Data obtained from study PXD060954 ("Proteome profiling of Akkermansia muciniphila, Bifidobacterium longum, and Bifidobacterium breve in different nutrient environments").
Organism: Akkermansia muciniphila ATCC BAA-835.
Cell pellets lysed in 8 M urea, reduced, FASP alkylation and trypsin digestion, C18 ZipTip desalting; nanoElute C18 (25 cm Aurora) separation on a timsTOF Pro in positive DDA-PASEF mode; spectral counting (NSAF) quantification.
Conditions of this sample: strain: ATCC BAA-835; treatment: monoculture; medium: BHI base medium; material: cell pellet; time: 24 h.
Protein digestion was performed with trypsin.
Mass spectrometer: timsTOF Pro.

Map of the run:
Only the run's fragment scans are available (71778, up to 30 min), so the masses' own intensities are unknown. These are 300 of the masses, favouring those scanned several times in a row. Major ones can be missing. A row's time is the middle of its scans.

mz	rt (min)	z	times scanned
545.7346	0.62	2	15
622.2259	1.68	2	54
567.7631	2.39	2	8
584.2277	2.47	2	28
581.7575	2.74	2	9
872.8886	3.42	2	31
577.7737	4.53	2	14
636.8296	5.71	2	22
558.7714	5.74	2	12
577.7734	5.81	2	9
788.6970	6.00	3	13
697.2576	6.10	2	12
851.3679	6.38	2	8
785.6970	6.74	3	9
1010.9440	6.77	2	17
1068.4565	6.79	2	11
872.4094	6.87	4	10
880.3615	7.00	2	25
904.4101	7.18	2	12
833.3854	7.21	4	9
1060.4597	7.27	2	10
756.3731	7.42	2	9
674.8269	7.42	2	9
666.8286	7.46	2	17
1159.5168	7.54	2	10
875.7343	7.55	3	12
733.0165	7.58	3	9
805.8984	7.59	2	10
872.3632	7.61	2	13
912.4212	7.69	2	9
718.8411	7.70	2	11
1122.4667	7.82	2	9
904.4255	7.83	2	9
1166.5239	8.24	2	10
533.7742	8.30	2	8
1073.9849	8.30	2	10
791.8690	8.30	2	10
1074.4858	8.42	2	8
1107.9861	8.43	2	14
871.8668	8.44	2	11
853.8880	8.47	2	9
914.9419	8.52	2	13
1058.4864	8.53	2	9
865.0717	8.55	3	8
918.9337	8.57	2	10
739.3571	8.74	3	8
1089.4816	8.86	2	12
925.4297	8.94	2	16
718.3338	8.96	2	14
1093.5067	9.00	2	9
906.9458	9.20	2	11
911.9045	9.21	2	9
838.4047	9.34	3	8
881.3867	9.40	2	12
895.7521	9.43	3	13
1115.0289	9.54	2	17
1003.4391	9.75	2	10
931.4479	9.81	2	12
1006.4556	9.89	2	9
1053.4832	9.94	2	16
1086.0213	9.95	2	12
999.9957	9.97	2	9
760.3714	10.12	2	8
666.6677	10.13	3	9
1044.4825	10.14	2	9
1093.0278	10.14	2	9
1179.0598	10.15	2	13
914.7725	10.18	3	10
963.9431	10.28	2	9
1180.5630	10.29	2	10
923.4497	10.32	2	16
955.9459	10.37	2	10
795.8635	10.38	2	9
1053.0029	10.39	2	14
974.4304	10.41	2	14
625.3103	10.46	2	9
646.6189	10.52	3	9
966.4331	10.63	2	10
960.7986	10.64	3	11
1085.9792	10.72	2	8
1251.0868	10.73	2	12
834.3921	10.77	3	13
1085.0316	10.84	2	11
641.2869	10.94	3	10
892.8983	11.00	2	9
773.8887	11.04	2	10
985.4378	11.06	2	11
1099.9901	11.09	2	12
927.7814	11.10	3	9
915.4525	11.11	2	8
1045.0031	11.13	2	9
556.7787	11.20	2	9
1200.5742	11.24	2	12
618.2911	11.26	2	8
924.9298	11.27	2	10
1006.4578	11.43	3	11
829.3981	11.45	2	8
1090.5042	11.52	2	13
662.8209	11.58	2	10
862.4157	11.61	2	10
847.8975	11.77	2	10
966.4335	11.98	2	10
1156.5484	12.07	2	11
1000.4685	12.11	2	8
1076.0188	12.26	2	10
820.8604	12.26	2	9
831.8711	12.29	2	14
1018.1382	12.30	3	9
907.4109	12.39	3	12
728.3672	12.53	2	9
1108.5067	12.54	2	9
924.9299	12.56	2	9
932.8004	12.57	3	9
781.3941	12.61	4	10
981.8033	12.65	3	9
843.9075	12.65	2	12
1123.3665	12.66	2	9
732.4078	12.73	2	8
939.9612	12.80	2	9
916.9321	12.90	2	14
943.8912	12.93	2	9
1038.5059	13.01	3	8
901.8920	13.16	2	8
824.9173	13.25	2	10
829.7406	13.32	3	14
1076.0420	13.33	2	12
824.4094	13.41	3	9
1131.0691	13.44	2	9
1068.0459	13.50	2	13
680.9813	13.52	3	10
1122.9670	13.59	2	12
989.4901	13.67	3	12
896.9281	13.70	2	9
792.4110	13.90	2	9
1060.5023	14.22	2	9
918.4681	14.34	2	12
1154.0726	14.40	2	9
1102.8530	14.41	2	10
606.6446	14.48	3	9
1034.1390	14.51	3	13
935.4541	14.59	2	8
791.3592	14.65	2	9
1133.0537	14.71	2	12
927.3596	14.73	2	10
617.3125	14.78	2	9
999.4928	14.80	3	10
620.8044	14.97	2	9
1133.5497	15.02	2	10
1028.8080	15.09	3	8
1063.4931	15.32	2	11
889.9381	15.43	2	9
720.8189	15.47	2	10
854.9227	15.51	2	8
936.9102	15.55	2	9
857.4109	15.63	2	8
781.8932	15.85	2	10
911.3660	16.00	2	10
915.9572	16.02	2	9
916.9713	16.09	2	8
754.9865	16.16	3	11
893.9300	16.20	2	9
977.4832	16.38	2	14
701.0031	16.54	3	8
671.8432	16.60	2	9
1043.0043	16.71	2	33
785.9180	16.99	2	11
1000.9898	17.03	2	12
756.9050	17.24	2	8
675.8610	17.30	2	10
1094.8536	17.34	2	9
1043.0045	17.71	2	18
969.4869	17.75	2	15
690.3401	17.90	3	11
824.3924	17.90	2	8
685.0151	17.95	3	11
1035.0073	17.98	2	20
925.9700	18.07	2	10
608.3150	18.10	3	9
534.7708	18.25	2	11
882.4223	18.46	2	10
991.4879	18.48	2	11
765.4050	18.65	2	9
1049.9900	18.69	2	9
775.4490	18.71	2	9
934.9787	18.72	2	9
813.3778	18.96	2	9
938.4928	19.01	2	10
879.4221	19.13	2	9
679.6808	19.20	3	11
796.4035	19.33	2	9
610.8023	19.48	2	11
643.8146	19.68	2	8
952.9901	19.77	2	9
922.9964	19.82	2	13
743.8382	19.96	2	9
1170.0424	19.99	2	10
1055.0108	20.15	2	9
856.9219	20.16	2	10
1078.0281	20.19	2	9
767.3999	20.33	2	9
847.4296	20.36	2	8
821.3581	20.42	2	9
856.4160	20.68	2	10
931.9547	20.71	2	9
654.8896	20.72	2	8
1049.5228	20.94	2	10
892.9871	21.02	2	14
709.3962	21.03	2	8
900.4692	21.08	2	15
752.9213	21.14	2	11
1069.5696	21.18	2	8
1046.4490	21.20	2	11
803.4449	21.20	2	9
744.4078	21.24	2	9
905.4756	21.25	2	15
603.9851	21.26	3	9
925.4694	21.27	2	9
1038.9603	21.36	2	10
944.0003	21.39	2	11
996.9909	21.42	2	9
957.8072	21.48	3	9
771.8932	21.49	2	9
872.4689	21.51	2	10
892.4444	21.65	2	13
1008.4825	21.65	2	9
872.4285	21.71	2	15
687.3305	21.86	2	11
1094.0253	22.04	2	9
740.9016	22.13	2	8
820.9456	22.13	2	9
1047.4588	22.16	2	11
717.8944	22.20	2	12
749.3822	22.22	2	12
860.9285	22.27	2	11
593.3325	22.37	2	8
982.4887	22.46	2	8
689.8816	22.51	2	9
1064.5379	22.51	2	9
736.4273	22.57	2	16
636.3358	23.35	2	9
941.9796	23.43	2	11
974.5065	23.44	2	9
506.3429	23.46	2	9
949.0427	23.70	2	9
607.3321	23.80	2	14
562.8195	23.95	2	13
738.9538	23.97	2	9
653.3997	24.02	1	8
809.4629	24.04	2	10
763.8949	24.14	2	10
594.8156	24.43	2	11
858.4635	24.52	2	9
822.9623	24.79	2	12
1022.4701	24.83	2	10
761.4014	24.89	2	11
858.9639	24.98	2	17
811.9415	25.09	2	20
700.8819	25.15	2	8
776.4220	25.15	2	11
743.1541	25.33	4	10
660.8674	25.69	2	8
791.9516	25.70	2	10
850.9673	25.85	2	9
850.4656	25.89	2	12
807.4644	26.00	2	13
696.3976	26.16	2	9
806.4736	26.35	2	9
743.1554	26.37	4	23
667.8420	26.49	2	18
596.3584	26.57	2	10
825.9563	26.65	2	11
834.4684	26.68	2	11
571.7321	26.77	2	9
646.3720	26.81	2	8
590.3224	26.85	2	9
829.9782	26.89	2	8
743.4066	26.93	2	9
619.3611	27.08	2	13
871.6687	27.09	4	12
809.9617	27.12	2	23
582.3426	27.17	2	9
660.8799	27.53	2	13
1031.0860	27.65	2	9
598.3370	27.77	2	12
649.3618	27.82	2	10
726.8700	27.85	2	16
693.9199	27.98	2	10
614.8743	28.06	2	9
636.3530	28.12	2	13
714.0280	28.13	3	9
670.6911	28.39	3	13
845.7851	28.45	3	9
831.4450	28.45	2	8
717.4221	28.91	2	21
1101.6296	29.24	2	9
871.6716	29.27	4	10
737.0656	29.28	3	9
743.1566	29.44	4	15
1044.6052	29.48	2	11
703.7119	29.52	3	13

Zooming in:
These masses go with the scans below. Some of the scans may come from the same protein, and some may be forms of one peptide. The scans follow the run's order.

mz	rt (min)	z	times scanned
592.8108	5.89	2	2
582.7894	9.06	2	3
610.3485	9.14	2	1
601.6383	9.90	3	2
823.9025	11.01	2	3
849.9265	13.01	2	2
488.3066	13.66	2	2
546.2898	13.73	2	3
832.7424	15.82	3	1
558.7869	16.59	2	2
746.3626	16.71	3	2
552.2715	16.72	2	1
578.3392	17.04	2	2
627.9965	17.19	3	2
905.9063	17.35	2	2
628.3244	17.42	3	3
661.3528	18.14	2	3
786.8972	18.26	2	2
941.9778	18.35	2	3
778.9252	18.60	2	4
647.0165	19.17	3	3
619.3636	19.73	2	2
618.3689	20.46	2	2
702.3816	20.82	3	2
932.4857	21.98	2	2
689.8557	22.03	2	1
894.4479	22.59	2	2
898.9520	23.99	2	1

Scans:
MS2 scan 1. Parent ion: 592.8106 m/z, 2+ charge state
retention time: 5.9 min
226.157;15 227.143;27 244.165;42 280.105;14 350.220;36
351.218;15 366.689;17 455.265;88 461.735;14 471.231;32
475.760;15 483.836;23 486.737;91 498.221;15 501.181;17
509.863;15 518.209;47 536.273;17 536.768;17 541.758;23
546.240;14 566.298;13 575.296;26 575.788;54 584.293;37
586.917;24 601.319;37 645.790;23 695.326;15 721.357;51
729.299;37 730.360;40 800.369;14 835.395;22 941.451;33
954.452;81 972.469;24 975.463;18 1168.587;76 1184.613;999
Possible peptides:
1. LVHNHEPNPK: 99%
From: 2-C-methyl-D-erythritol 4-phosphate cytidylyltransferase (Amuc_0068, B2ULC4)
Assigned peaks:
226.157;15 [?] 227.143;27 [y2-NH3] 244.165;42 [y2] 280.105;14 [?] 350.220;36 [b3]
351.218;15 [?] 366.689;17 [?] 455.265;88 [y4] 461.735;14 [?] 471.231;32 [b8++]
475.760;15 [?] 483.836;23 [?] 486.737;91 [y8++] 498.221;15 [?] 501.181;17 [?]
509.863;15 [?] 518.209;47 [int. HNHE] 536.273;17 [y9++] 536.768;17 [?] 541.758;23 [?]
546.240;14 [?] 566.298;13 [y5-H2O] 575.296;26 [?] 575.788;54 [?] 584.293;37 [y5]
586.917;24 [?] 601.319;37 [b5] 645.790;23 [?] 695.326;15 [?] 721.357;51 [y6]
729.299;37 [?] 730.360;40 [b6] 800.369;14 [?] 835.395;22 [y7] 941.451;33 [b8]
954.452;81 [y8-H2O] 972.469;24 [y8] 975.463;18 [?] 1168.587;76 [?] 1184.613;999 [precursor]

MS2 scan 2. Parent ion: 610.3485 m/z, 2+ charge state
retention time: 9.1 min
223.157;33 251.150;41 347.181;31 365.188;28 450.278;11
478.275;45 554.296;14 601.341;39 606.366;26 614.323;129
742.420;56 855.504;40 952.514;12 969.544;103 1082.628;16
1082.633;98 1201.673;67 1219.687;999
Possible peptides:
1. HLNIKPQVDR: 99%
From: Adenosylhomocysteinase (ahcY, B2UR10)
Assigned peaks:
223.157;33 [a2] 251.150;41 [b2] 347.181;31 [b3-H2O] 365.188;28 [b3] 450.278;11 [a4]
478.275;45 [b4] 554.296;14 [?] 601.341;39 [precursor-H2O++] 606.366;26 [b5] 614.323;129 [y5]
742.420;56 [y6] 855.504;40 [y7] 952.514;12 [y8-NH3] 969.544;103 [y8] 1082.628;16 [?]
1082.633;98 [y9] 1201.673;67 [?] 1219.687;999 [precursor]

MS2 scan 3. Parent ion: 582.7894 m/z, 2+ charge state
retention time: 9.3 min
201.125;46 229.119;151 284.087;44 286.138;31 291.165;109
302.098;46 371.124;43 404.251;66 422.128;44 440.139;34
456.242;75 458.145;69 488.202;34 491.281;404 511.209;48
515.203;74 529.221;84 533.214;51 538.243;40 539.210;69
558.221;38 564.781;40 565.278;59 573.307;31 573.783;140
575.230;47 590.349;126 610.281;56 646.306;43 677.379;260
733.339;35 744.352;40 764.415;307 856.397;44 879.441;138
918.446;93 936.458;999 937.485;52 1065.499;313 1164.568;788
Possible peptides: no confident match
Seems to contain ions of: VEGNSSVSISGK/2 at m/z 582.30, with 229.12 [b2], 286.14 [b3], 291.17 [y3], 404.25 [y4], 491.28 [y5], 590.35 [y6], 677.38 [y7], 764.42 [y8]

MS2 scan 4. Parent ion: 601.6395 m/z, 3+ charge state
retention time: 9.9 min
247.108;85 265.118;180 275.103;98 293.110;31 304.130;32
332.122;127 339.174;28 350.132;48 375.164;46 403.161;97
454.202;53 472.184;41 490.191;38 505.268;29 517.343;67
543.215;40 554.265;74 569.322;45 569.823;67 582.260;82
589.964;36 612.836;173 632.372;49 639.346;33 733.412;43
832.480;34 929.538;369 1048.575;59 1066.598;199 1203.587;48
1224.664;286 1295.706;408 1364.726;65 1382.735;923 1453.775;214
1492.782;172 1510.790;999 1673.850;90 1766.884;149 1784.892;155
Possible peptides:
1. EYGASASAHPVTDTLKR: 99%
From: 2-C-methyl-D-erythritol 4-phosphate cytidylyltransferase (Amuc_0068, B2ULC4)
Assigned peaks:
247.108;85 [?] 265.118;180 [a2] 275.103;98 [b2-H2O] 293.110;31 [b2] 304.130;32 [?]
332.122;127 [b3-H2O] 339.174;28 [?] 350.132;48 [b3] 375.164;46 [?] 403.161;97 [b4-H2O]
454.202;53 [?] 472.184;41 [?] 490.191;38 [b5-H2O] 505.268;29 [?] 517.343;67 [y4]
543.215;40 [?] 554.265;74 [?] 569.322;45 [y10++] 569.823;67 [?] 582.260;82 [?]
589.964;36 [?] 612.836;173 [y11++] 632.372;49 [y5] 639.346;33 [y12-H2O++] 733.412;43 [y6]
832.480;34 [y7] 929.538;369 [y8] 1048.575;59 [y9-H2O] 1066.598;199 [y9] 1203.587;48 [?]
1224.664;286 [y11] 1295.706;408 [y12] 1364.726;65 [y13-H2O] 1382.735;923 [y13] 1453.775;214 [y14]
1492.782;172 [y15-H2O] 1510.790;999 [y15] 1673.850;90 [y16] 1766.884;149 [?] 1784.892;155 [?]

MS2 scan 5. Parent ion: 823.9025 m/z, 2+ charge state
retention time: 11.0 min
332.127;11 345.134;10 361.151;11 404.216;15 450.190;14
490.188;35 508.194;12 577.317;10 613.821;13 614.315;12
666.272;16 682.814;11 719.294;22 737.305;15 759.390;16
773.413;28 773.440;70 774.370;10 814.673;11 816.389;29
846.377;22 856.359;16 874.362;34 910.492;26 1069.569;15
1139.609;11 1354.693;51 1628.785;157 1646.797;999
Compared with scan 4, the neutral mass is about 156.11 Da lighter. Shifted by that mass: scan 4's y6 to 577.32 (y5 here), y8 to 773.44 (y7 here), y9 to 910.49 (y8 here), y12 to 1139.61 (y11 here), y15 to 1354.69 (y14 here).
Possible peptides:
1. EYGASASAHPVTDTLK: 99%
From: 2-C-methyl-D-erythritol 4-phosphate cytidylyltransferase (Amuc_0068, B2ULC4)
Assigned peaks:
332.127;11 [b3-H2O] 345.134;10 [?] 361.151;11 [?] 404.216;15 [?] 450.190;14 [?]
490.188;35 [b5-H2O] 508.194;12 [?] 577.317;10 [y5] 613.821;13 [y12++] 614.315;12 [?]
666.272;16 [b7] 682.814;11 [?] 719.294;22 [b8-H2O] 737.305;15 [b8] 759.390;16 [y15++]
773.413;28 [?] 773.440;70 [y7] 774.370;10 [?] 814.673;11 [?] 816.389;29 [?]
846.377;22 [a9] 856.359;16 [b9-H2O] 874.362;34 [b9] 910.492;26 [y8] 1069.569;15 [?]
1139.609;11 [y11] 1354.693;51 [y14] 1628.785;157 [?] 1646.797;999 [precursor]

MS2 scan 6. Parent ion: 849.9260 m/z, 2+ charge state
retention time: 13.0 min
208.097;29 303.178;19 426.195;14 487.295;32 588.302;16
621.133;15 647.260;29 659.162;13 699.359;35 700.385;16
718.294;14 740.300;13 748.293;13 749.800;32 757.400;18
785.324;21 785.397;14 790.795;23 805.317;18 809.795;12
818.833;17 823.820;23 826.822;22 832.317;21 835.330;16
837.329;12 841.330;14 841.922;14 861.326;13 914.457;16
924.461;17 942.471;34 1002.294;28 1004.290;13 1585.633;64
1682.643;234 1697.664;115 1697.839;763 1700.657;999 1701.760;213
Possible peptides:
1. ADKEHFTLPEQVER: 40%
2. other: 60%
From: 2-C-methyl-D-erythritol 4-phosphate cytidylyltransferase (Amuc_0068, B2ULC4), if the peptide is right
Assigned peaks:
208.097;29 [?] 303.178;19 [?] 426.195;14 [b4-H2O] 487.295;32 [?] 588.302;16 [?]
621.133;15 [?] 647.260;29 [?] 659.162;13 [?] 699.359;35 [?] 700.385;16 [?]
718.294;14 [?] 740.300;13 [?] 748.293;13 [?] 749.800;32 [?] 757.400;18 [?]
785.324;21 [?] 785.397;14 [?] 790.795;23 [?] 805.317;18 [?] 809.795;12 [?]
818.833;17 [?] 823.820;23 [?] 826.822;22 [?] 832.317;21 [?] 835.330;16 [?]
837.329;12 [?] 841.330;14 [?] 841.922;14 [?] 861.326;13 [?] 914.457;16 [?]
924.461;17 [b8-H2O] 942.471;34 [b8] 1002.294;28 [?] 1004.290;13 [?] 1585.633;64 [?]
1682.643;234 [?] 1697.664;115 [?] 1697.839;763 [?] 1700.657;999 [?] 1701.760;213 [?]

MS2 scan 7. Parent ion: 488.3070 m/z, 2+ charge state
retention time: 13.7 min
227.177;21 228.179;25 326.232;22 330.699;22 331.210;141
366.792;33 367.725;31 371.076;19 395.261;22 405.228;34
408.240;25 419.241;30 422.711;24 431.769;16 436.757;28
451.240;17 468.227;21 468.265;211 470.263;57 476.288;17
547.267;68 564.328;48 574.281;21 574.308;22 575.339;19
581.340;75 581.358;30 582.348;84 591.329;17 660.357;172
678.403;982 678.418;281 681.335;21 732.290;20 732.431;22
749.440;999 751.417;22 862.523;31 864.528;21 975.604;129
Possible peptides:
1. LLAPLHGVR: 99%
From: 2-C-methyl-D-erythritol 4-phosphate cytidylyltransferase (Amuc_0068, B2ULC4)
Assigned peaks:
227.177;21 [b2] 228.179;25 [?] 326.232;22 [?] 330.699;22 [?] 331.210;141 [y3]
366.792;33 [?] 367.725;31 [?] 371.076;19 [?] 395.261;22 [b4] 405.228;34 [?]
408.240;25 [?] 419.241;30 [int. APLH] 422.711;24 [?] 431.769;16 [y8++] 436.757;28 [?]
451.240;17 [y4-NH3] 468.227;21 [?] 468.265;211 [y4] 470.263;57 [?] 476.288;17 [?]
547.267;68 [?] 564.328;48 [y5-NH3] 574.281;21 [?] 574.308;22 [?] 575.339;19 [?]
581.340;75 [?] 581.358;30 [y5] 582.348;84 [?] 591.329;17 [?] 660.357;172 [?]
678.403;982 [y6] 678.418;281 [?] 681.335;21 [?] 732.290;20 [?] 732.431;22 [?]
749.440;999 [y7] 751.417;22 [?] 862.523;31 [y8] 864.528;21 [?] 975.604;129 [precursor]

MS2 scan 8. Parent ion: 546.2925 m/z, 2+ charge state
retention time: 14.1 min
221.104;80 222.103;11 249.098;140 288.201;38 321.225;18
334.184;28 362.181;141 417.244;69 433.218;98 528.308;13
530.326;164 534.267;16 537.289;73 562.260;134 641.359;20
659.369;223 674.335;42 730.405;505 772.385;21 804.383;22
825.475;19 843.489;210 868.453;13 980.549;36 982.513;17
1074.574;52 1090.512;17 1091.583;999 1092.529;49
Possible peptides: unassigned

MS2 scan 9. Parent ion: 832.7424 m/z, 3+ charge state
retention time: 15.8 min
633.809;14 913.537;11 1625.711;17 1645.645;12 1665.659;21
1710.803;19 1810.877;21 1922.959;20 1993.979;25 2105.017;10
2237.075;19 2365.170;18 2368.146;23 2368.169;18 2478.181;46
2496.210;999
Possible peptides:
1. MKDQAIVC[+57.0215]NIGHFDNEIQVHK: 90%
From: Adenosylhomocysteinase (ahcY, B2UR10)
Assigned peaks:
633.809;14 [y10++] 913.537;11 [?] 1625.711;17 [?] 1645.645;12 [?] 1665.659;21 [?]
1710.803;19 [y14] 1810.877;21 [?] 1922.959;20 [y16] 1993.979;25 [y17] 2105.017;10 [y18-NH3]
2237.075;19 [y19] 2365.170;18 [y20] 2368.146;23 [?] 2368.169;18 [?] 2478.181;46 [?]
2496.210;999 [precursor]

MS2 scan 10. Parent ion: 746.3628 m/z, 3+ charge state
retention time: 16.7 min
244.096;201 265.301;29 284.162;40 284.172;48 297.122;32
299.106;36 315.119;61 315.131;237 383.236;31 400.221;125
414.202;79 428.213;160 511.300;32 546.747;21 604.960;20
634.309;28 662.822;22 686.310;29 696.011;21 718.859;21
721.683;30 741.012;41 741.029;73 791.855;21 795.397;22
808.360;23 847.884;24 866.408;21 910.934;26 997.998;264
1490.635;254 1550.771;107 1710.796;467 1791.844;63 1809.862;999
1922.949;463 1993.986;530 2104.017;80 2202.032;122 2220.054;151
Against scan 9, the neutral mass is about 259.14 Da lighter. The peaks in common include that scan's y14, y16 and y17.
Possible peptides:
1. DQAIVC[+57.0215]NIGHFDNEIQVHK: 99%
From: Adenosylhomocysteinase (ahcY, B2UR10)
Assigned peaks:
244.096;201 [b2] 265.301;29 [?] 284.162;40 [?] 284.172;48 [y2] 297.122;32 [b3-H2O]
299.106;36 [?] 315.119;61 [?] 315.131;237 [b3] 383.236;31 [y3] 400.221;125 [a4]
414.202;79 [?] 428.213;160 [b4] 511.300;32 [y4] 546.747;21 [?] 604.960;20 [?]
634.309;28 [?] 662.822;22 [?] 686.310;29 [?] 696.011;21 [?] 718.859;21 [y12++]
721.683;30 [?] 741.012;41 [?] 741.029;73 [?] 791.855;21 [?] 795.397;22 [?]
808.360;23 [?] 847.884;24 [?] 866.408;21 [?] 910.934;26 [?] 997.998;264 [?]
1490.635;254 [?] 1550.771;107 [y13] 1710.796;467 [y14] 1791.844;63 [y15-H2O] 1809.862;999 [y15]
1922.949;463 [y16] 1993.986;530 [y17] 2104.017;80 [y18-H2O] 2202.032;122 [?] 2220.054;151 [?]

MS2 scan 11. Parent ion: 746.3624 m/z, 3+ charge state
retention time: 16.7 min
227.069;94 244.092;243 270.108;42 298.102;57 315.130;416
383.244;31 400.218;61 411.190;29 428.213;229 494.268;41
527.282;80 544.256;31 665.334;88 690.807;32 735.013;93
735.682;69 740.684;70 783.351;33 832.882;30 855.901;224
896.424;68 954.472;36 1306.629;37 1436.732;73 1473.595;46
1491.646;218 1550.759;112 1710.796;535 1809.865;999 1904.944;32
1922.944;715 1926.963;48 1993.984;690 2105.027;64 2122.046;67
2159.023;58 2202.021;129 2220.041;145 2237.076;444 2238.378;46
The same precursor as scan 10 and at about the same time. Shared peaks include that scan's b3, b4, y3, y13, y14, y15, y16 and y17.
Possible peptides:
1. DQAIVC[+57.0215]NIGHFDNEIQVHK: 90%
From: Adenosylhomocysteinase (ahcY, B2UR10)
Assigned peaks:
227.069;94 [b2-NH3] 244.092;243 [b2] 270.108;42 [?] 298.102;57 [b3-NH3] 315.130;416 [b3]
383.244;31 [y3] 400.218;61 [a4] 411.190;29 [b4-NH3] 428.213;229 [b4] 494.268;41 [y4-NH3]
527.282;80 [b5] 544.256;31 [?] 665.334;88 [y17+++] 690.807;32 [?] 735.013;93 [?]
735.682;69 [?] 740.684;70 [precursor-NH3+++] 783.351;33 [b7-H2O] 832.882;30 [?] 855.901;224 [y14++]
896.424;68 [b8-H2O] 954.472;36 [?] 1306.629;37 [y11-NH3] 1436.732;73 [y12] 1473.595;46 [?]
1491.646;218 [?] 1550.759;112 [y13] 1710.796;535 [y14] 1809.865;999 [y15] 1904.944;32 [y16-H2O]
1922.944;715 [y16] 1926.963;48 [?] 1993.984;690 [y17] 2105.027;64 [y18-NH3] 2122.046;67 [y18]
2159.023;58 [?] 2202.021;129 [?] 2220.041;145 [?] 2237.076;444 [precursor] 2238.378;46 [?]

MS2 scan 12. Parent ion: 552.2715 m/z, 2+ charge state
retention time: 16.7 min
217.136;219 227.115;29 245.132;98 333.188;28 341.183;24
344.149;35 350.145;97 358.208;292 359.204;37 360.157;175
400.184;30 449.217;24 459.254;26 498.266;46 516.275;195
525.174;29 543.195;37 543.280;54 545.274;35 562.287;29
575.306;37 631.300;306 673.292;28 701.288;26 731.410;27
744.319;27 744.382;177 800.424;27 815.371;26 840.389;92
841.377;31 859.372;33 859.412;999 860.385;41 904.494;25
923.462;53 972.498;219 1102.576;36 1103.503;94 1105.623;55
Possible peptides: unknown

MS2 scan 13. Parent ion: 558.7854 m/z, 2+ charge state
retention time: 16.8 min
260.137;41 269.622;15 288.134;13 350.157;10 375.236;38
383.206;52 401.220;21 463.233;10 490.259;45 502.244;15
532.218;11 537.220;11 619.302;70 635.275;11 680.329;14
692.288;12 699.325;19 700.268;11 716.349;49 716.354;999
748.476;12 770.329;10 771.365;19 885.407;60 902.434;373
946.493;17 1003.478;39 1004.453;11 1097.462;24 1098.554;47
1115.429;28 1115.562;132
Possible peptides:
1. ITWPEDISR: 99%
From: 2-C-methyl-D-erythritol 4-phosphate cytidylyltransferase (Amuc_0068, B2ULC4)
Assigned peaks:
260.137;41 [int. TW-CO] 269.622;15 [?] 288.134;13 [int. TW] 350.157;10 [?] 375.236;38 [y3]
383.206;52 [b3-H2O] 401.220;21 [b3] 463.233;10 [?] 490.259;45 [y4] 502.244;15 [y8++]
532.218;11 [?] 537.220;11 [?] 619.302;70 [y5] 635.275;11 [?] 680.329;14 [?]
692.288;12 [?] 699.325;19 [y6-NH3] 700.268;11 [?] 716.349;49 [?] 716.354;999 [y6]
748.476;12 [?] 770.329;10 [?] 771.365;19 [?] 885.407;60 [y7-NH3] 902.434;373 [y7]
946.493;17 [?] 1003.478;39 [y8] 1004.453;11 [?] 1097.462;24 [?] 1098.554;47 [?]
1115.429;28 [?] 1115.562;132 [?]

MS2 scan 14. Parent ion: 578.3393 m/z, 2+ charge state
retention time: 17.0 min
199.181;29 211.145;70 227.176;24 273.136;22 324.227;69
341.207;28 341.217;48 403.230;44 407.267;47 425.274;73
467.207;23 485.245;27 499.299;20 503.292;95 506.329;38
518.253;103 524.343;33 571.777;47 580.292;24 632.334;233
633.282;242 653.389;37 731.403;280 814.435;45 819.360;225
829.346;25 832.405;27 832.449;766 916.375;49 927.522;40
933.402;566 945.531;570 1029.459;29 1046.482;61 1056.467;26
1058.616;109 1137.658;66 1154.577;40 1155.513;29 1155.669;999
Possible peptides:
1. PLITVEQISR: 99%
From: 2-C-methyl-D-erythritol 4-phosphate cytidylyltransferase (Amuc_0068, B2ULC4)
Assigned peaks:
199.181;29 [int. LI-CO] 211.145;70 [b2] 227.176;24 [int. LI] 273.136;22 [?] 324.227;69 [b3]
341.207;28 [?] 341.217;48 [?] 403.230;44 [?] 407.267;47 [b4-H2O] 425.274;73 [b4]
467.207;23 [?] 485.245;27 [?] 499.299;20 [?] 503.292;95 [y4] 506.329;38 [b5-H2O]
518.253;103 [?] 524.343;33 [b5] 571.777;47 [?] 580.292;24 [?] 632.334;233 [y5]
633.282;242 [?] 653.389;37 [b6] 731.403;280 [y6] 814.435;45 [y7-H2O] 819.360;225 [?]
829.346;25 [?] 832.405;27 [?] 832.449;766 [y7] 916.375;49 [?] 927.522;40 [y8-H2O]
933.402;566 [?] 945.531;570 [y8] 1029.459;29 [?] 1046.482;61 [?] 1056.467;26 [?]
1058.616;109 [y9] 1137.658;66 [?] 1154.577;40 [?] 1155.513;29 [?] 1155.669;999 [precursor]

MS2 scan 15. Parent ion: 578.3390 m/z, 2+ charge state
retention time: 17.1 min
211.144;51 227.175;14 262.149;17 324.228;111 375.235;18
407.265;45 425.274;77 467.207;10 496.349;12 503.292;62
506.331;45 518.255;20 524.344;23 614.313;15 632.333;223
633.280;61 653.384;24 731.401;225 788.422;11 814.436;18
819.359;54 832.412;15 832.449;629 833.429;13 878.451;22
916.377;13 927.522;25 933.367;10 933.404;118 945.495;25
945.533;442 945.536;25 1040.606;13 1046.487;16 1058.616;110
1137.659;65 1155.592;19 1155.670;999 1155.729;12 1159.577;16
The same precursor as scan 14 and at about the same time. Recurring here: scan 14's b5, b6, y4, y5, y6, y7, y8 and y9.
Possible peptides:
1. PLITVEQISR: 99%
From: 2-C-methyl-D-erythritol 4-phosphate cytidylyltransferase (Amuc_0068, B2ULC4)
Assigned peaks:
211.144;51 [b2] 227.175;14 [int. LI] 262.149;17 [y2] 324.228;111 [b3] 375.235;18 [y3]
407.265;45 [b4-H2O] 425.274;77 [b4] 467.207;10 [?] 496.349;12 [a5] 503.292;62 [y4]
506.331;45 [b5-H2O] 518.255;20 [?] 524.344;23 [b5] 614.313;15 [?] 632.333;223 [y5]
633.280;61 [?] 653.384;24 [b6] 731.401;225 [y6] 788.422;11 [?] 814.436;18 [y7-H2O]
819.359;54 [?] 832.412;15 [?] 832.449;629 [y7] 833.429;13 [?] 878.451;22 [?]
916.377;13 [?] 927.522;25 [y8-H2O] 933.367;10 [?] 933.404;118 [?] 945.495;25 [?]
945.533;442 [?] 945.536;25 [y8] 1040.606;13 [y9-H2O] 1046.487;16 [?] 1058.616;110 [y9]
1137.659;65 [?] 1155.592;19 [?] 1155.670;999 [precursor] 1155.729;12 [?] 1159.577;16 [?]

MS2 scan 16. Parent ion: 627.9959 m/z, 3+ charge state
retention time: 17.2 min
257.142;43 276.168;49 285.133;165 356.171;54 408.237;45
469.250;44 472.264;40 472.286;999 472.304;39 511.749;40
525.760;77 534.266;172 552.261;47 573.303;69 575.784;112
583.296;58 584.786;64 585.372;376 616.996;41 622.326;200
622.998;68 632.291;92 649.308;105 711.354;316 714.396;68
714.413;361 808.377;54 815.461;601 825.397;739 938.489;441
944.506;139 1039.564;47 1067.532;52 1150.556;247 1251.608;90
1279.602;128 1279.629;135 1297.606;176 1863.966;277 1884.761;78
Possible peptides:
1. FHAINGANLETEIPVTR: 99%
From: 2-C-methyl-D-erythritol 4-phosphate cytidylyltransferase (Amuc_0068, B2ULC4)
Assigned peaks:
257.142;43 [a2] 276.168;49 [y2] 285.133;165 [b2] 356.171;54 [b3] 408.237;45 [y7++]
469.250;44 [b4] 472.264;40 [?] 472.286;999 [y4] 472.304;39 [?] 511.749;40 [?]
525.760;77 [b10-NH3++] 534.266;172 [b10++] 552.261;47 [?] 573.303;69 [?] 575.784;112 [b11-H2O++]
583.296;58 [b5] 584.786;64 [b11++] 585.372;376 [y5] 616.996;41 [?] 622.326;200 [precursor-NH3+++]
622.998;68 [?] 632.291;92 [?] 649.308;105 [b12++] 711.354;316 [b7] 714.396;68 [?]
714.413;361 [y6] 808.377;54 [b8-NH3] 815.461;601 [y7] 825.397;739 [b8] 938.489;441 [b9]
944.506;139 [y8] 1039.564;47 [y9-H2O] 1067.532;52 [b10] 1150.556;247 [b11-H2O] 1251.608;90 [?]
1279.602;128 [b12-H2O] 1279.629;135 [?] 1297.606;176 [b12] 1863.966;277 [?] 1884.761;78 [?]

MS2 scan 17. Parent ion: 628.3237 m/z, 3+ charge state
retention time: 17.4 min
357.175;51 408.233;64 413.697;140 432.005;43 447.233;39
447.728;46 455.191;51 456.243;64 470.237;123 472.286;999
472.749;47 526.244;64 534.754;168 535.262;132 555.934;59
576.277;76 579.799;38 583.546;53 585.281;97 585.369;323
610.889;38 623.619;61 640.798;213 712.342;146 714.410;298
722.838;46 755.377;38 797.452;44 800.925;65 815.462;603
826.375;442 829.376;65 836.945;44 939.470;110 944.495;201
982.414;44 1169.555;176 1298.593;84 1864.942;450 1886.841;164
Possible peptides:
1. FHAINGADLETEIPVTR: 90%
From: 2-C-methyl-D-erythritol 4-phosphate cytidylyltransferase (Amuc_0068, B2ULC4) (or a close relative)
Assigned peaks:
357.175;51 [int. GADL] 408.233;64 [y7++] 413.697;140 [b8++] 432.005;43 [?] 447.233;39 [?]
447.728;46 [?] 455.191;51 [?] 456.243;64 [?] 470.237;123 [b9++] 472.286;999 [y4]
472.749;47 [y8++] 526.244;64 [b10-NH3++] 534.754;168 [b10++] 535.262;132 [?] 555.934;59 [?]
576.277;76 [b11-H2O++] 579.799;38 [?] 583.546;53 [?] 585.281;97 [b11++] 585.369;323 [y5]
610.889;38 [?] 623.619;61 [?] 640.798;213 [b12-H2O++] 712.342;146 [?] 714.410;298 [y6]
722.838;46 [?] 755.377;38 [?] 797.452;44 [y7-H2O] 800.925;65 [?] 815.462;603 [y7]
826.375;442 [b8] 829.376;65 [?] 836.945;44 [?] 939.470;110 [b9] 944.495;201 [y8]
982.414;44 [?] 1169.555;176 [b11] 1298.593;84 [b12] 1864.942;450 [?] 1886.841;164 [?]

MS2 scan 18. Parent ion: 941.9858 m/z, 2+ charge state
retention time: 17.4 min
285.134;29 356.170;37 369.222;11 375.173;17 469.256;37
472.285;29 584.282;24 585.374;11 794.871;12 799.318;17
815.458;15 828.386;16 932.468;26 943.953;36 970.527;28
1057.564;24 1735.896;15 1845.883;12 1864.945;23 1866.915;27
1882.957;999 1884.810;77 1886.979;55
The same neutral mass as scan 17, in a different charge state and at about the same time. The peaks in common include scan 17's y4, y5 and y7.
Possible peptides:
1. FHAINGADLETEIPVTR: 90%
From: 2-C-methyl-D-erythritol 4-phosphate cytidylyltransferase (Amuc_0068, B2ULC4) (or a close relative)
Assigned peaks:
285.134;29 [b2] 356.170;37 [b3] 369.222;11 [?] 375.173;17 [?] 469.256;37 [b4]
472.285;29 [y4] 584.282;24 [?] 585.374;11 [y5] 794.871;12 [?] 799.318;17 [?]
815.458;15 [y7] 828.386;16 [?] 932.468;26 [?] 943.953;36 [?] 970.527;28 [?]
1057.564;24 [?] 1735.896;15 [y16] 1845.883;12 [?] 1864.945;23 [?] 1866.915;27 [?]
1882.957;999 [precursor] 1884.810;77 [?] 1886.979;55 [?]

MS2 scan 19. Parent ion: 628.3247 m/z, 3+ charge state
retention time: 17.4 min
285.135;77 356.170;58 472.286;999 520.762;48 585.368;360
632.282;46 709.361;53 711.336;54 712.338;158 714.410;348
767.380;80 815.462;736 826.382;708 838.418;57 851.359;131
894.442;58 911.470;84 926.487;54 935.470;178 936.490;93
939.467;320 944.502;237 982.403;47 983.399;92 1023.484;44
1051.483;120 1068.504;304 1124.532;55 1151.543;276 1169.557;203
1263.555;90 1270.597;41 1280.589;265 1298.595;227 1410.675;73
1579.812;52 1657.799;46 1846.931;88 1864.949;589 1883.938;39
The same precursor as scan 17 and at about the same time. Shared peaks include that scan's b9, b11, b12, y4, y5, y6, y7 and y8.
Possible peptides:
1. FHAINGADLETEIPVTR: 99%
From: 2-C-methyl-D-erythritol 4-phosphate cytidylyltransferase (Amuc_0068, B2ULC4) (or a close relative)
Assigned peaks:
285.135;77 [b2] 356.170;58 [b3] 472.286;999 [y4] 520.762;48 [?] 585.368;360 [y5]
632.282;46 [?] 709.361;53 [?] 711.336;54 [?] 712.338;158 [?] 714.410;348 [y6]
767.380;80 [?] 815.462;736 [y7] 826.382;708 [b8] 838.418;57 [?] 851.359;131 [?]
894.442;58 [?] 911.470;84 [a9] 926.487;54 [y8-H2O] 935.470;178 [?] 936.490;93 [?]
939.467;320 [b9] 944.502;237 [y8] 982.403;47 [?] 983.399;92 [?] 1023.484;44 [?]
1051.483;120 [b10-NH3] 1068.504;304 [b10] 1124.532;55 [?] 1151.543;276 [b11-H2O] 1169.557;203 [b11]
1263.555;90 [?] 1270.597;41 [a12] 1280.589;265 [b12-H2O] 1298.595;227 [b12] 1410.675;73 [?]
1579.812;52 [?] 1657.799;46 [?] 1846.931;88 [?] 1864.949;589 [?] 1883.938;39 [?]

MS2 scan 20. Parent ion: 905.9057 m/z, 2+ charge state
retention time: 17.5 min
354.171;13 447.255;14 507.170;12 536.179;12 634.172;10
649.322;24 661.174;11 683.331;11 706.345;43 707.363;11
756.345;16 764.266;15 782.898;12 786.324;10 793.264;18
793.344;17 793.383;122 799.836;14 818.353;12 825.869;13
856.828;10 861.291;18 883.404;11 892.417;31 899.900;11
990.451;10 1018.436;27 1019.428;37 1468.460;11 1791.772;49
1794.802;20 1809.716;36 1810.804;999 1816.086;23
Possible peptides: no peptide assigned

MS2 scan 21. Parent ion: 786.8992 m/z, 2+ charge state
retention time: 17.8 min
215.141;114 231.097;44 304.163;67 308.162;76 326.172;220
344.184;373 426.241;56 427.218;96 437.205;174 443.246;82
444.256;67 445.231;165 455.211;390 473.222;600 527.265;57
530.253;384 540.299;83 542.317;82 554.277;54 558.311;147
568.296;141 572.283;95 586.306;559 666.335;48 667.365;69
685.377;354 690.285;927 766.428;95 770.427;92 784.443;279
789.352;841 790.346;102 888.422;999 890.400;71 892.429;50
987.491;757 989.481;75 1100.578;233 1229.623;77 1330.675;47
Possible peptides:
1. EITEIVVVC[+57.0215]PEER: 99%
From: 2-C-methyl-D-erythritol 4-phosphate cytidylyltransferase (Amuc_0068, B2ULC4)
Assigned peaks:
215.141;114 [a2] 231.097;44 [int. TE] 304.163;67 [y2] 308.162;76 [?] 326.172;220 [b3-H2O]
344.184;373 [b3] 426.241;56 [?] 427.218;96 [?] 437.205;174 [?] 443.246;82 [int. TEIV]
444.256;67 [?] 445.231;165 [a4] 455.211;390 [b4-H2O] 473.222;600 [b4] 527.265;57 [?]
530.253;384 [y4] 540.299;83 [?] 542.317;82 [?] 554.277;54 [?] 558.311;147 [a5]
568.296;141 [b5-H2O] 572.283;95 [?] 586.306;559 [b5] 666.335;48 [?] 667.365;69 [b6-H2O]
685.377;354 [b6] 690.285;927 [y5] 766.428;95 [b7-H2O] 770.427;92 [?] 784.443;279 [b7]
789.352;841 [y6] 790.346;102 [?] 888.422;999 [y7] 890.400;71 [?] 892.429;50 [?]
987.491;757 [y8] 989.481;75 [?] 1100.578;233 [y9] 1229.623;77 [y10] 1330.675;47 [y11]

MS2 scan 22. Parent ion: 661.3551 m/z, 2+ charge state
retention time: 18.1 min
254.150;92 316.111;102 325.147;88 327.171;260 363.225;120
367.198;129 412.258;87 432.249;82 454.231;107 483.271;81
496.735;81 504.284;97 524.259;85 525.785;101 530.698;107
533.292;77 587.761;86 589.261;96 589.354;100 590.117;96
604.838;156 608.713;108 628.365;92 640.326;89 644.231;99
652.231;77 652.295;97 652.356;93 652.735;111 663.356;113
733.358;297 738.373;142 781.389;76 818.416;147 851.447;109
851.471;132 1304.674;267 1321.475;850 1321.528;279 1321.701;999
Possible peptides:
1. LGNSVLTYADIR: 60%
2. other: 40%
From: ABC transporter permease (Amuc_0357, B2UMZ0), if the peptide is right
Assigned peaks:
254.150;92 [?] 316.111;102 [?] 325.147;88 [?] 327.171;260 [?] 363.225;120 [?]
367.198;129 [?] 412.258;87 [?] 432.249;82 [?] 454.231;107 [b5-NH3] 483.271;81 [?]
496.735;81 [?] 504.284;97 [?] 524.259;85 [?] 525.785;101 [?] 530.698;107 [?]
533.292;77 [?] 587.761;86 [?] 589.261;96 [?] 589.354;100 [?] 590.117;96 [?]
604.838;156 [?] 608.713;108 [?] 628.365;92 [?] 640.326;89 [?] 644.231;99 [?]
652.231;77 [?] 652.295;97 [?] 652.356;93 [precursor-H2O++] 652.735;111 [?] 663.356;113 [?]
733.358;297 [?] 738.373;142 [y6] 781.389;76 [?] 818.416;147 [?] 851.447;109 [?]
851.471;132 [y7] 1304.674;267 [?] 1321.475;850 [?] 1321.528;279 [?] 1321.701;999 [?]

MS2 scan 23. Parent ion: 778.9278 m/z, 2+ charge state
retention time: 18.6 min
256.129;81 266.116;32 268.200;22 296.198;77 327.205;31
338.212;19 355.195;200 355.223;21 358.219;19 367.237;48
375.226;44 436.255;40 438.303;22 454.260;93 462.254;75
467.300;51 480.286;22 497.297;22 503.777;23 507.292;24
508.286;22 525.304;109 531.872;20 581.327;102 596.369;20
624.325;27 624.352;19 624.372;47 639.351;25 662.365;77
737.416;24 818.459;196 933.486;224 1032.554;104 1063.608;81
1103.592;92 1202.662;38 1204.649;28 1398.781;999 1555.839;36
Possible peptides:
1. SAPVVAVDGVSLSVEK: 99%
From: ABC transporter related (Amuc_0672, B2UPX4)
Assigned peaks:
256.129;81 [b3] 266.116;32 [?] 268.200;22 [?] 296.198;77 [int. PVV] 327.205;31 [?]
338.212;19 [?] 355.195;200 [b4] 355.223;21 [?] 358.219;19 [?] 367.237;48 [?]
375.226;44 [y3] 436.255;40 [b5-H2O] 438.303;22 [?] 454.260;93 [b5] 462.254;75 [y4]
467.300;51 [?] 480.286;22 [?] 497.297;22 [?] 503.777;23 [?] 507.292;24 [b6-H2O]
508.286;22 [?] 525.304;109 [b6] 531.872;20 [?] 581.327;102 [int. PVVAVD] 596.369;20 [?]
624.325;27 [?] 624.352;19 [?] 624.372;47 [b7] 639.351;25 [?] 662.365;77 [y6]
737.416;24 [?] 818.459;196 [y8] 933.486;224 [y9] 1032.554;104 [y10] 1063.608;81 [?]
1103.592;92 [y11] 1202.662;38 [y12] 1204.649;28 [?] 1398.781;999 [y14] 1555.839;36 [?]

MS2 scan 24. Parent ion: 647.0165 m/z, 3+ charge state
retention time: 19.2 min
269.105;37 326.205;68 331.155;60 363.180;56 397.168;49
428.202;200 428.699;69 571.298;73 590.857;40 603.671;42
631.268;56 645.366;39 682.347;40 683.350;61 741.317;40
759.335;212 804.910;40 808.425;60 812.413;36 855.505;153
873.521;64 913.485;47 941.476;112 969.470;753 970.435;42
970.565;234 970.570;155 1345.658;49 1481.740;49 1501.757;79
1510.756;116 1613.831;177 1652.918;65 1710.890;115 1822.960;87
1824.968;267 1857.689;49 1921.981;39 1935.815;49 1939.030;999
Possible peptides: none found

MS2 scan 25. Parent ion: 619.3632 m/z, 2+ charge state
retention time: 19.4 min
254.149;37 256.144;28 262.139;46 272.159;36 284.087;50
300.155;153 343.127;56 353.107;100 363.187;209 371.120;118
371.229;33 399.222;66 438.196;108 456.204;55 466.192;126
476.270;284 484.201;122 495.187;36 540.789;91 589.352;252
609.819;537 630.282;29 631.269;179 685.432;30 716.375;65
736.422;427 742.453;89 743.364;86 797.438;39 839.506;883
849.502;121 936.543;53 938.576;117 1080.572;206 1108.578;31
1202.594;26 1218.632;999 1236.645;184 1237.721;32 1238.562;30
Possible peptides: no reliable match
Seems to contain ions of: QGDSLFIITDK/2 at m/z 618.83, with 262.14 [y2], 363.19 [y3], 476.27 [y4], 589.35 [y5], 736.42 [y6], 936.54 [y8]

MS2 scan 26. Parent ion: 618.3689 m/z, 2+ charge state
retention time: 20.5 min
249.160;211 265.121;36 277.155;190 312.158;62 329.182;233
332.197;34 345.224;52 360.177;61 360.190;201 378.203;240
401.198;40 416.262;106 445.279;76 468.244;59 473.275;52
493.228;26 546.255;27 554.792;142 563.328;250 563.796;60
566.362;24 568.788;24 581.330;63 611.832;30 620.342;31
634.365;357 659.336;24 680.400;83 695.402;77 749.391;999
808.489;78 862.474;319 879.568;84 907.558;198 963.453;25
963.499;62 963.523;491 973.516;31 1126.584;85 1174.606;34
Possible peptides: no peptide assigned

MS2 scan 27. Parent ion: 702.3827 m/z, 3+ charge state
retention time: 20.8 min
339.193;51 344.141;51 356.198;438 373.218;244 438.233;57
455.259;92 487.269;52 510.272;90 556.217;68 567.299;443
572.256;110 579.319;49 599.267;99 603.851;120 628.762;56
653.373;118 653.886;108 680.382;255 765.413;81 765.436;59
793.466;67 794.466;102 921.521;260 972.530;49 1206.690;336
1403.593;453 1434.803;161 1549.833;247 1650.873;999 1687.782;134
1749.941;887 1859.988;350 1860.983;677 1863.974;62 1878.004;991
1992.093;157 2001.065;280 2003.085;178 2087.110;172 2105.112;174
Possible peptides:
1. NIQVTDEVTALQLIGHPTR: 99%
From: 2-C-methyl-D-erythritol 4-phosphate cytidylyltransferase (Amuc_0068, B2ULC4)
Assigned peaks:
339.193;51 [?] 344.141;51 [?] 356.198;438 [?] 373.218;244 [y3] 438.233;57 [b4-NH3]
455.259;92 [b4] 487.269;52 [?] 510.272;90 [y4] 556.217;68 [?] 567.299;443 [y5]
572.256;110 [?] 579.319;49 [?] 599.267;99 [?] 603.851;120 [y11++] 628.762;56 [?]
653.373;118 [?] 653.886;108 [?] 680.382;255 [y6] 765.413;81 [?] 765.436;59 [?]
793.466;67 [y7] 794.466;102 [?] 921.521;260 [y8] 972.530;49 [?] 1206.690;336 [y11]
1403.593;453 [?] 1434.803;161 [y13] 1549.833;247 [y14] 1650.873;999 [y15] 1687.782;134 [?]
1749.941;887 [y16] 1859.988;350 [y17-H2O] 1860.983;677 [y17-NH3] 1863.974;62 [?] 1878.004;991 [y17]
1992.093;157 [?] 2001.065;280 [?] 2003.085;178 [?] 2087.110;172 [?] 2105.112;174 [?]

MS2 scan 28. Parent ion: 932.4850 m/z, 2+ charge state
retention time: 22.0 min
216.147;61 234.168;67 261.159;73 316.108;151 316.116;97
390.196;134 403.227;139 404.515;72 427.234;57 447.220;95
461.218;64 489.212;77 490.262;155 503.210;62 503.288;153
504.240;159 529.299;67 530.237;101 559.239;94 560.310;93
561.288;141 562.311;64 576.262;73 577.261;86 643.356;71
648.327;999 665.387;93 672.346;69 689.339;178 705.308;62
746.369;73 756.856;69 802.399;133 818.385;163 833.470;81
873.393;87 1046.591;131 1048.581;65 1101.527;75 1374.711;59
Possible peptides:
1. IFLEGEELTALSASEVR: 99%
From: ABC transporter related (Amuc_0672, B2UPX4)
Assigned peaks:
216.147;61 [?] 234.168;67 [?] 261.159;73 [b2] 316.108;151 [?] 316.116;97 [?]
390.196;134 [?] 403.227;139 [y3] 404.515;72 [?] 427.234;57 [?] 447.220;95 [int. FLEG]
461.218;64 [?] 489.212;77 [?] 490.262;155 [y4] 503.210;62 [?] 503.288;153 [b4]
504.240;159 [?] 529.299;67 [?] 530.237;101 [?] 559.239;94 [?] 560.310;93 [b5]
561.288;141 [y5] 562.311;64 [?] 576.262;73 [?] 577.261;86 [?] 643.356;71 [?]
648.327;999 [y6] 665.387;93 [?] 672.346;69 [y13-H2O++] 689.339;178 [b6] 705.308;62 [?]
746.369;73 [?] 756.856;69 [?] 802.399;133 [y15++] 818.385;163 [b7] 833.470;81 [?]
873.393;87 [?] 1046.591;131 [y10] 1048.581;65 [?] 1101.527;75 [?] 1374.711;59 [b13]

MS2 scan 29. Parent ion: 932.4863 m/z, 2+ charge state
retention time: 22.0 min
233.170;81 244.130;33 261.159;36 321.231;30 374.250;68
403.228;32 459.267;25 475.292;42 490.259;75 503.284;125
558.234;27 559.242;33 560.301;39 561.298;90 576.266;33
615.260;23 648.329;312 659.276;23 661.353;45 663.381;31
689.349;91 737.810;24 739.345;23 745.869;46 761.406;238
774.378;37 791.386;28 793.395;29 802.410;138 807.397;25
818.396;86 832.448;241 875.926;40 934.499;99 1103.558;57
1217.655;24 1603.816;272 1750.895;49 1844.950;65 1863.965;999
Same precursor as scan 28 and at about the same time. Recurring here: scan 28's b5, b6, b7, y3, y4, y5, y6 and y15++.
Possible peptides:
1. IFLEGEELTALSASEVR: 99%
From: ABC transporter related (Amuc_0672, B2UPX4)
Assigned peaks:
233.170;81 [?] 244.130;33 [?] 261.159;36 [b2] 321.231;30 [?] 374.250;68 [?]
403.228;32 [y3] 459.267;25 [?] 475.292;42 [a4] 490.259;75 [y4] 503.284;125 [b4]
558.234;27 [?] 559.242;33 [?] 560.301;39 [b5] 561.298;90 [y5] 576.266;33 [?]
615.260;23 [?] 648.329;312 [y6] 659.276;23 [?] 661.353;45 [a6] 663.381;31 [?]
689.349;91 [b6] 737.810;24 [?] 739.345;23 [?] 745.869;46 [y14++] 761.406;238 [y7]
774.378;37 [?] 791.386;28 [?] 793.395;29 [y15-H2O++] 802.410;138 [y15++] 807.397;25 [?]
818.396;86 [b7] 832.448;241 [y8] 875.926;40 [?] 934.499;99 [?] 1103.558;57 [b10]
1217.655;24 [?] 1603.816;272 [y15] 1750.895;49 [y16] 1844.950;65 [?] 1863.965;999 [precursor]

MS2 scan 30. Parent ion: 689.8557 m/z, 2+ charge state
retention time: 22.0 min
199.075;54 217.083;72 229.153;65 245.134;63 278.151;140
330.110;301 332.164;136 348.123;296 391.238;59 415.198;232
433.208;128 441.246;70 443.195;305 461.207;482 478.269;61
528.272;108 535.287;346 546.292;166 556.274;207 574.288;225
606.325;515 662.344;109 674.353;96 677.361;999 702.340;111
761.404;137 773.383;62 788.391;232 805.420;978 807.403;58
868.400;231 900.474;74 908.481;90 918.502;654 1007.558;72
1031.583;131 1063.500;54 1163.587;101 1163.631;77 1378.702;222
Possible peptides:
1. ESMLLQAAGSIMK: 99%
From: TPM domain-containing protein (Amuc_1024, B2UQW5)
Assigned peaks:
199.075;54 [b2-H2O] 217.083;72 [b2] 229.153;65 [?] 245.134;63 [?] 278.151;140 [y2]
330.110;301 [b3-H2O] 332.164;136 [int. SML] 348.123;296 [b3] 391.238;59 [y3] 415.198;232 [?]
433.208;128 [a4] 441.246;70 [?] 443.195;305 [b4-H2O] 461.207;482 [b4] 478.269;61 [y4]
528.272;108 [?] 535.287;346 [y5] 546.292;166 [a5] 556.274;207 [b5-H2O] 574.288;225 [b5]
606.325;515 [y6] 662.344;109 [?] 674.353;96 [a6] 677.361;999 [y7] 702.340;111 [b6]
761.404;137 [?] 773.383;62 [b7] 788.391;232 [y8-NH3] 805.420;978 [y8] 807.403;58 [?]
868.400;231 [?] 900.474;74 [?] 908.481;90 [?] 918.502;654 [y9] 1007.558;72 [?]
1031.583;131 [y10] 1063.500;54 [?] 1163.587;101 [?] 1163.631;77 [?] 1378.702;222 [precursor]

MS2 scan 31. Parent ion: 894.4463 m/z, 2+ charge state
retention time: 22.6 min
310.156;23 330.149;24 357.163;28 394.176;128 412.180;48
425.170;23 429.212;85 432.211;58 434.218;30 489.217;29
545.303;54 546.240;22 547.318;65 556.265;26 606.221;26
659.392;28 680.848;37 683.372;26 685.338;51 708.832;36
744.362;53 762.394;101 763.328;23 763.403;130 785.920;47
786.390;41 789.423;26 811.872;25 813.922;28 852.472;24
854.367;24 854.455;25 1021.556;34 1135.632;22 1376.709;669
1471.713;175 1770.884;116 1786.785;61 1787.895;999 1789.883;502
Possible peptides:
1. YTFPSGNSLYLLAEGR: 90%
From: Adenosylhomocysteinase (ahcY, B2UR10)
Assigned peaks:
310.156;23 [?] 330.149;24 [?] 357.163;28 [?] 394.176;128 [b3-H2O] 412.180;48 [b3]
425.170;23 [?] 429.212;85 [?] 432.211;58 [?] 434.218;30 [?] 489.217;29 [?]
545.303;54 [y5] 546.240;22 [?] 547.318;65 [?] 556.265;26 [?] 606.221;26 [?]
659.392;28 [?] 680.848;37 [?] 683.372;26 [?] 685.338;51 [?] 708.832;36 [?]
744.362;53 [?] 762.394;101 [y14++] 763.328;23 [?] 763.403;130 [?] 785.920;47 [?]
786.390;41 [?] 789.423;26 [?] 811.872;25 [?] 813.922;28 [?] 852.472;24 [?]
854.367;24 [b8] 854.455;25 [?] 1021.556;34 [y9] 1135.632;22 [?] 1376.709;669 [y13]
1471.713;175 [?] 1770.884;116 [?] 1786.785;61 [?] 1787.895;999 [precursor] 1789.883;502 [?]

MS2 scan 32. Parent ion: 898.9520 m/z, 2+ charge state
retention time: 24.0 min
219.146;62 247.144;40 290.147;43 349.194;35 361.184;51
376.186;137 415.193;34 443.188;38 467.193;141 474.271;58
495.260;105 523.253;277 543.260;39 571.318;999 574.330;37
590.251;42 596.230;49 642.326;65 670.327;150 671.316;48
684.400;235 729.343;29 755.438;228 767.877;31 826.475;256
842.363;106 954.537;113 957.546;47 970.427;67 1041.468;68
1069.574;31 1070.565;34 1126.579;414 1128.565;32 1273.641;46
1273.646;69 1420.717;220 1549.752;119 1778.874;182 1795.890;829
Possible peptides: no confident match
Seems to contain ions of: FVEFFGDGAAALPLADR/2 at m/z 898.45, with 247.14 [b2], 290.15 [y2], 361.18 [y3], 376.19 [b3], 474.27 [y4], 523.25 [b4], 571.32 [y5], 670.33 [b5], 684.40 [y6], 755.44 [y7], 826.48 [y8], 954.54 [y10], 970.43 [b9], 1041.47 [b10], 1126.58 [y12], 1273.65 [y13], 1420.72 [y14]

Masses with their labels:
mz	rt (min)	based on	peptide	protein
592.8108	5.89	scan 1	LVHNHEPNPK	2-C-methyl-D-erythritol 4-phosphate cytidylyltransferase (B2ULC4)
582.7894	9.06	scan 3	unknown	-
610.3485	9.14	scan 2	HLNIKPQVDR	ahcY
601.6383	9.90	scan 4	EYGASASAHPVTDTLKR	2-C-methyl-D-erythritol 4-phosphate cytidylyltransferase (B2ULC4)
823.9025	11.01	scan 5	EYGASASAHPVTDTLK	2-C-methyl-D-erythritol 4-phosphate cytidylyltransferase (B2ULC4)
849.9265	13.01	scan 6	ADKEHFTLPEQVER (only a guess)	2-C-methyl-D-erythritol 4-phosphate cytidylyltransferase (B2ULC4), if the peptide is right
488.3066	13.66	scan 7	LLAPLHGVR	2-C-methyl-D-erythritol 4-phosphate cytidylyltransferase (B2ULC4)
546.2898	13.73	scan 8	unknown	-
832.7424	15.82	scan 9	MKDQAIVC[+57.0215]NIGHFDNEIQVHK	ahcY
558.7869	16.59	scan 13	ITWPEDISR	2-C-methyl-D-erythritol 4-phosphate cytidylyltransferase (B2ULC4)
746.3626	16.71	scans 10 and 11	DQAIVC[+57.0215]NIGHFDNEIQVHK	ahcY
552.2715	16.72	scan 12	unknown	-
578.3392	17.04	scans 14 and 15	PLITVEQISR	2-C-methyl-D-erythritol 4-phosphate cytidylyltransferase (B2ULC4)
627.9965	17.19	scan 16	FHAINGANLETEIPVTR	2-C-methyl-D-erythritol 4-phosphate cytidylyltransferase (B2ULC4)
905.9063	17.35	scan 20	unknown	-
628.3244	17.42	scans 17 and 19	FHAINGADLETEIPVTR	2-C-methyl-D-erythritol 4-phosphate cytidylyltransferase (B2ULC4) (or a close relative)
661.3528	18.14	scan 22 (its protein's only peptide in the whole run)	LGNSVLTYADIR (uncertain)	ABC transporter permease (B2UMZ0), if the peptide is right (rests on one peptide)
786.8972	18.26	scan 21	EITEIVVVC[+57.0215]PEER	2-C-methyl-D-erythritol 4-phosphate cytidylyltransferase (B2ULC4)
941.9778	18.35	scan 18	FHAINGADLETEIPVTR	2-C-methyl-D-erythritol 4-phosphate cytidylyltransferase (B2ULC4) (or a close relative)
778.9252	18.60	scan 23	SAPVVAVDGVSLSVEK	ABC transporter related (B2UPX4)
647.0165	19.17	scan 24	unknown	-
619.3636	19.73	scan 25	unknown	-
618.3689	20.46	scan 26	unknown	-
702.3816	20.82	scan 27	NIQVTDEVTALQLIGHPTR	2-C-methyl-D-erythritol 4-phosphate cytidylyltransferase (B2ULC4)
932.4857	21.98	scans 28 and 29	IFLEGEELTALSASEVR	ABC transporter related (B2UPX4)
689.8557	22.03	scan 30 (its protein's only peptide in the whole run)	ESMLLQAAGSIMK	TPM domain-containing protein (B2UQW5) (rests on one peptide)
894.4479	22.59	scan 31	YTFPSGNSLYLLAEGR	ahcY
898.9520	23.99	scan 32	unknown	-

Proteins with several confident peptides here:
- Scans 1, 4, 5, 7, 13, 14, 15, 16, 17, 18, 19, 21 and 27: 10 peptides of 2-C-methyl-D-erythritol 4-phosphate cytidylyltransferase (Amuc_0068, B2ULC4). These scans cover residues 22-30, 44-73, 106-115, 122-138 and 180-217 of its 231 residues. 1 of the peptides could also come from a close relative. Scan 6 may belong here too.
- Scans 2, 9, 10, 11 and 31: 4 peptides of Adenosylhomocysteinase (ahcY, B2UR10). These scans cover residues 328-348 and 357-382 of its 471 residues.
- Scans 23, 28 and 29: 2 peptides of ABC transporter related (Amuc_0672, B2UPX4). These scans cover residues 25-40 and 72-88 of its 261 residues.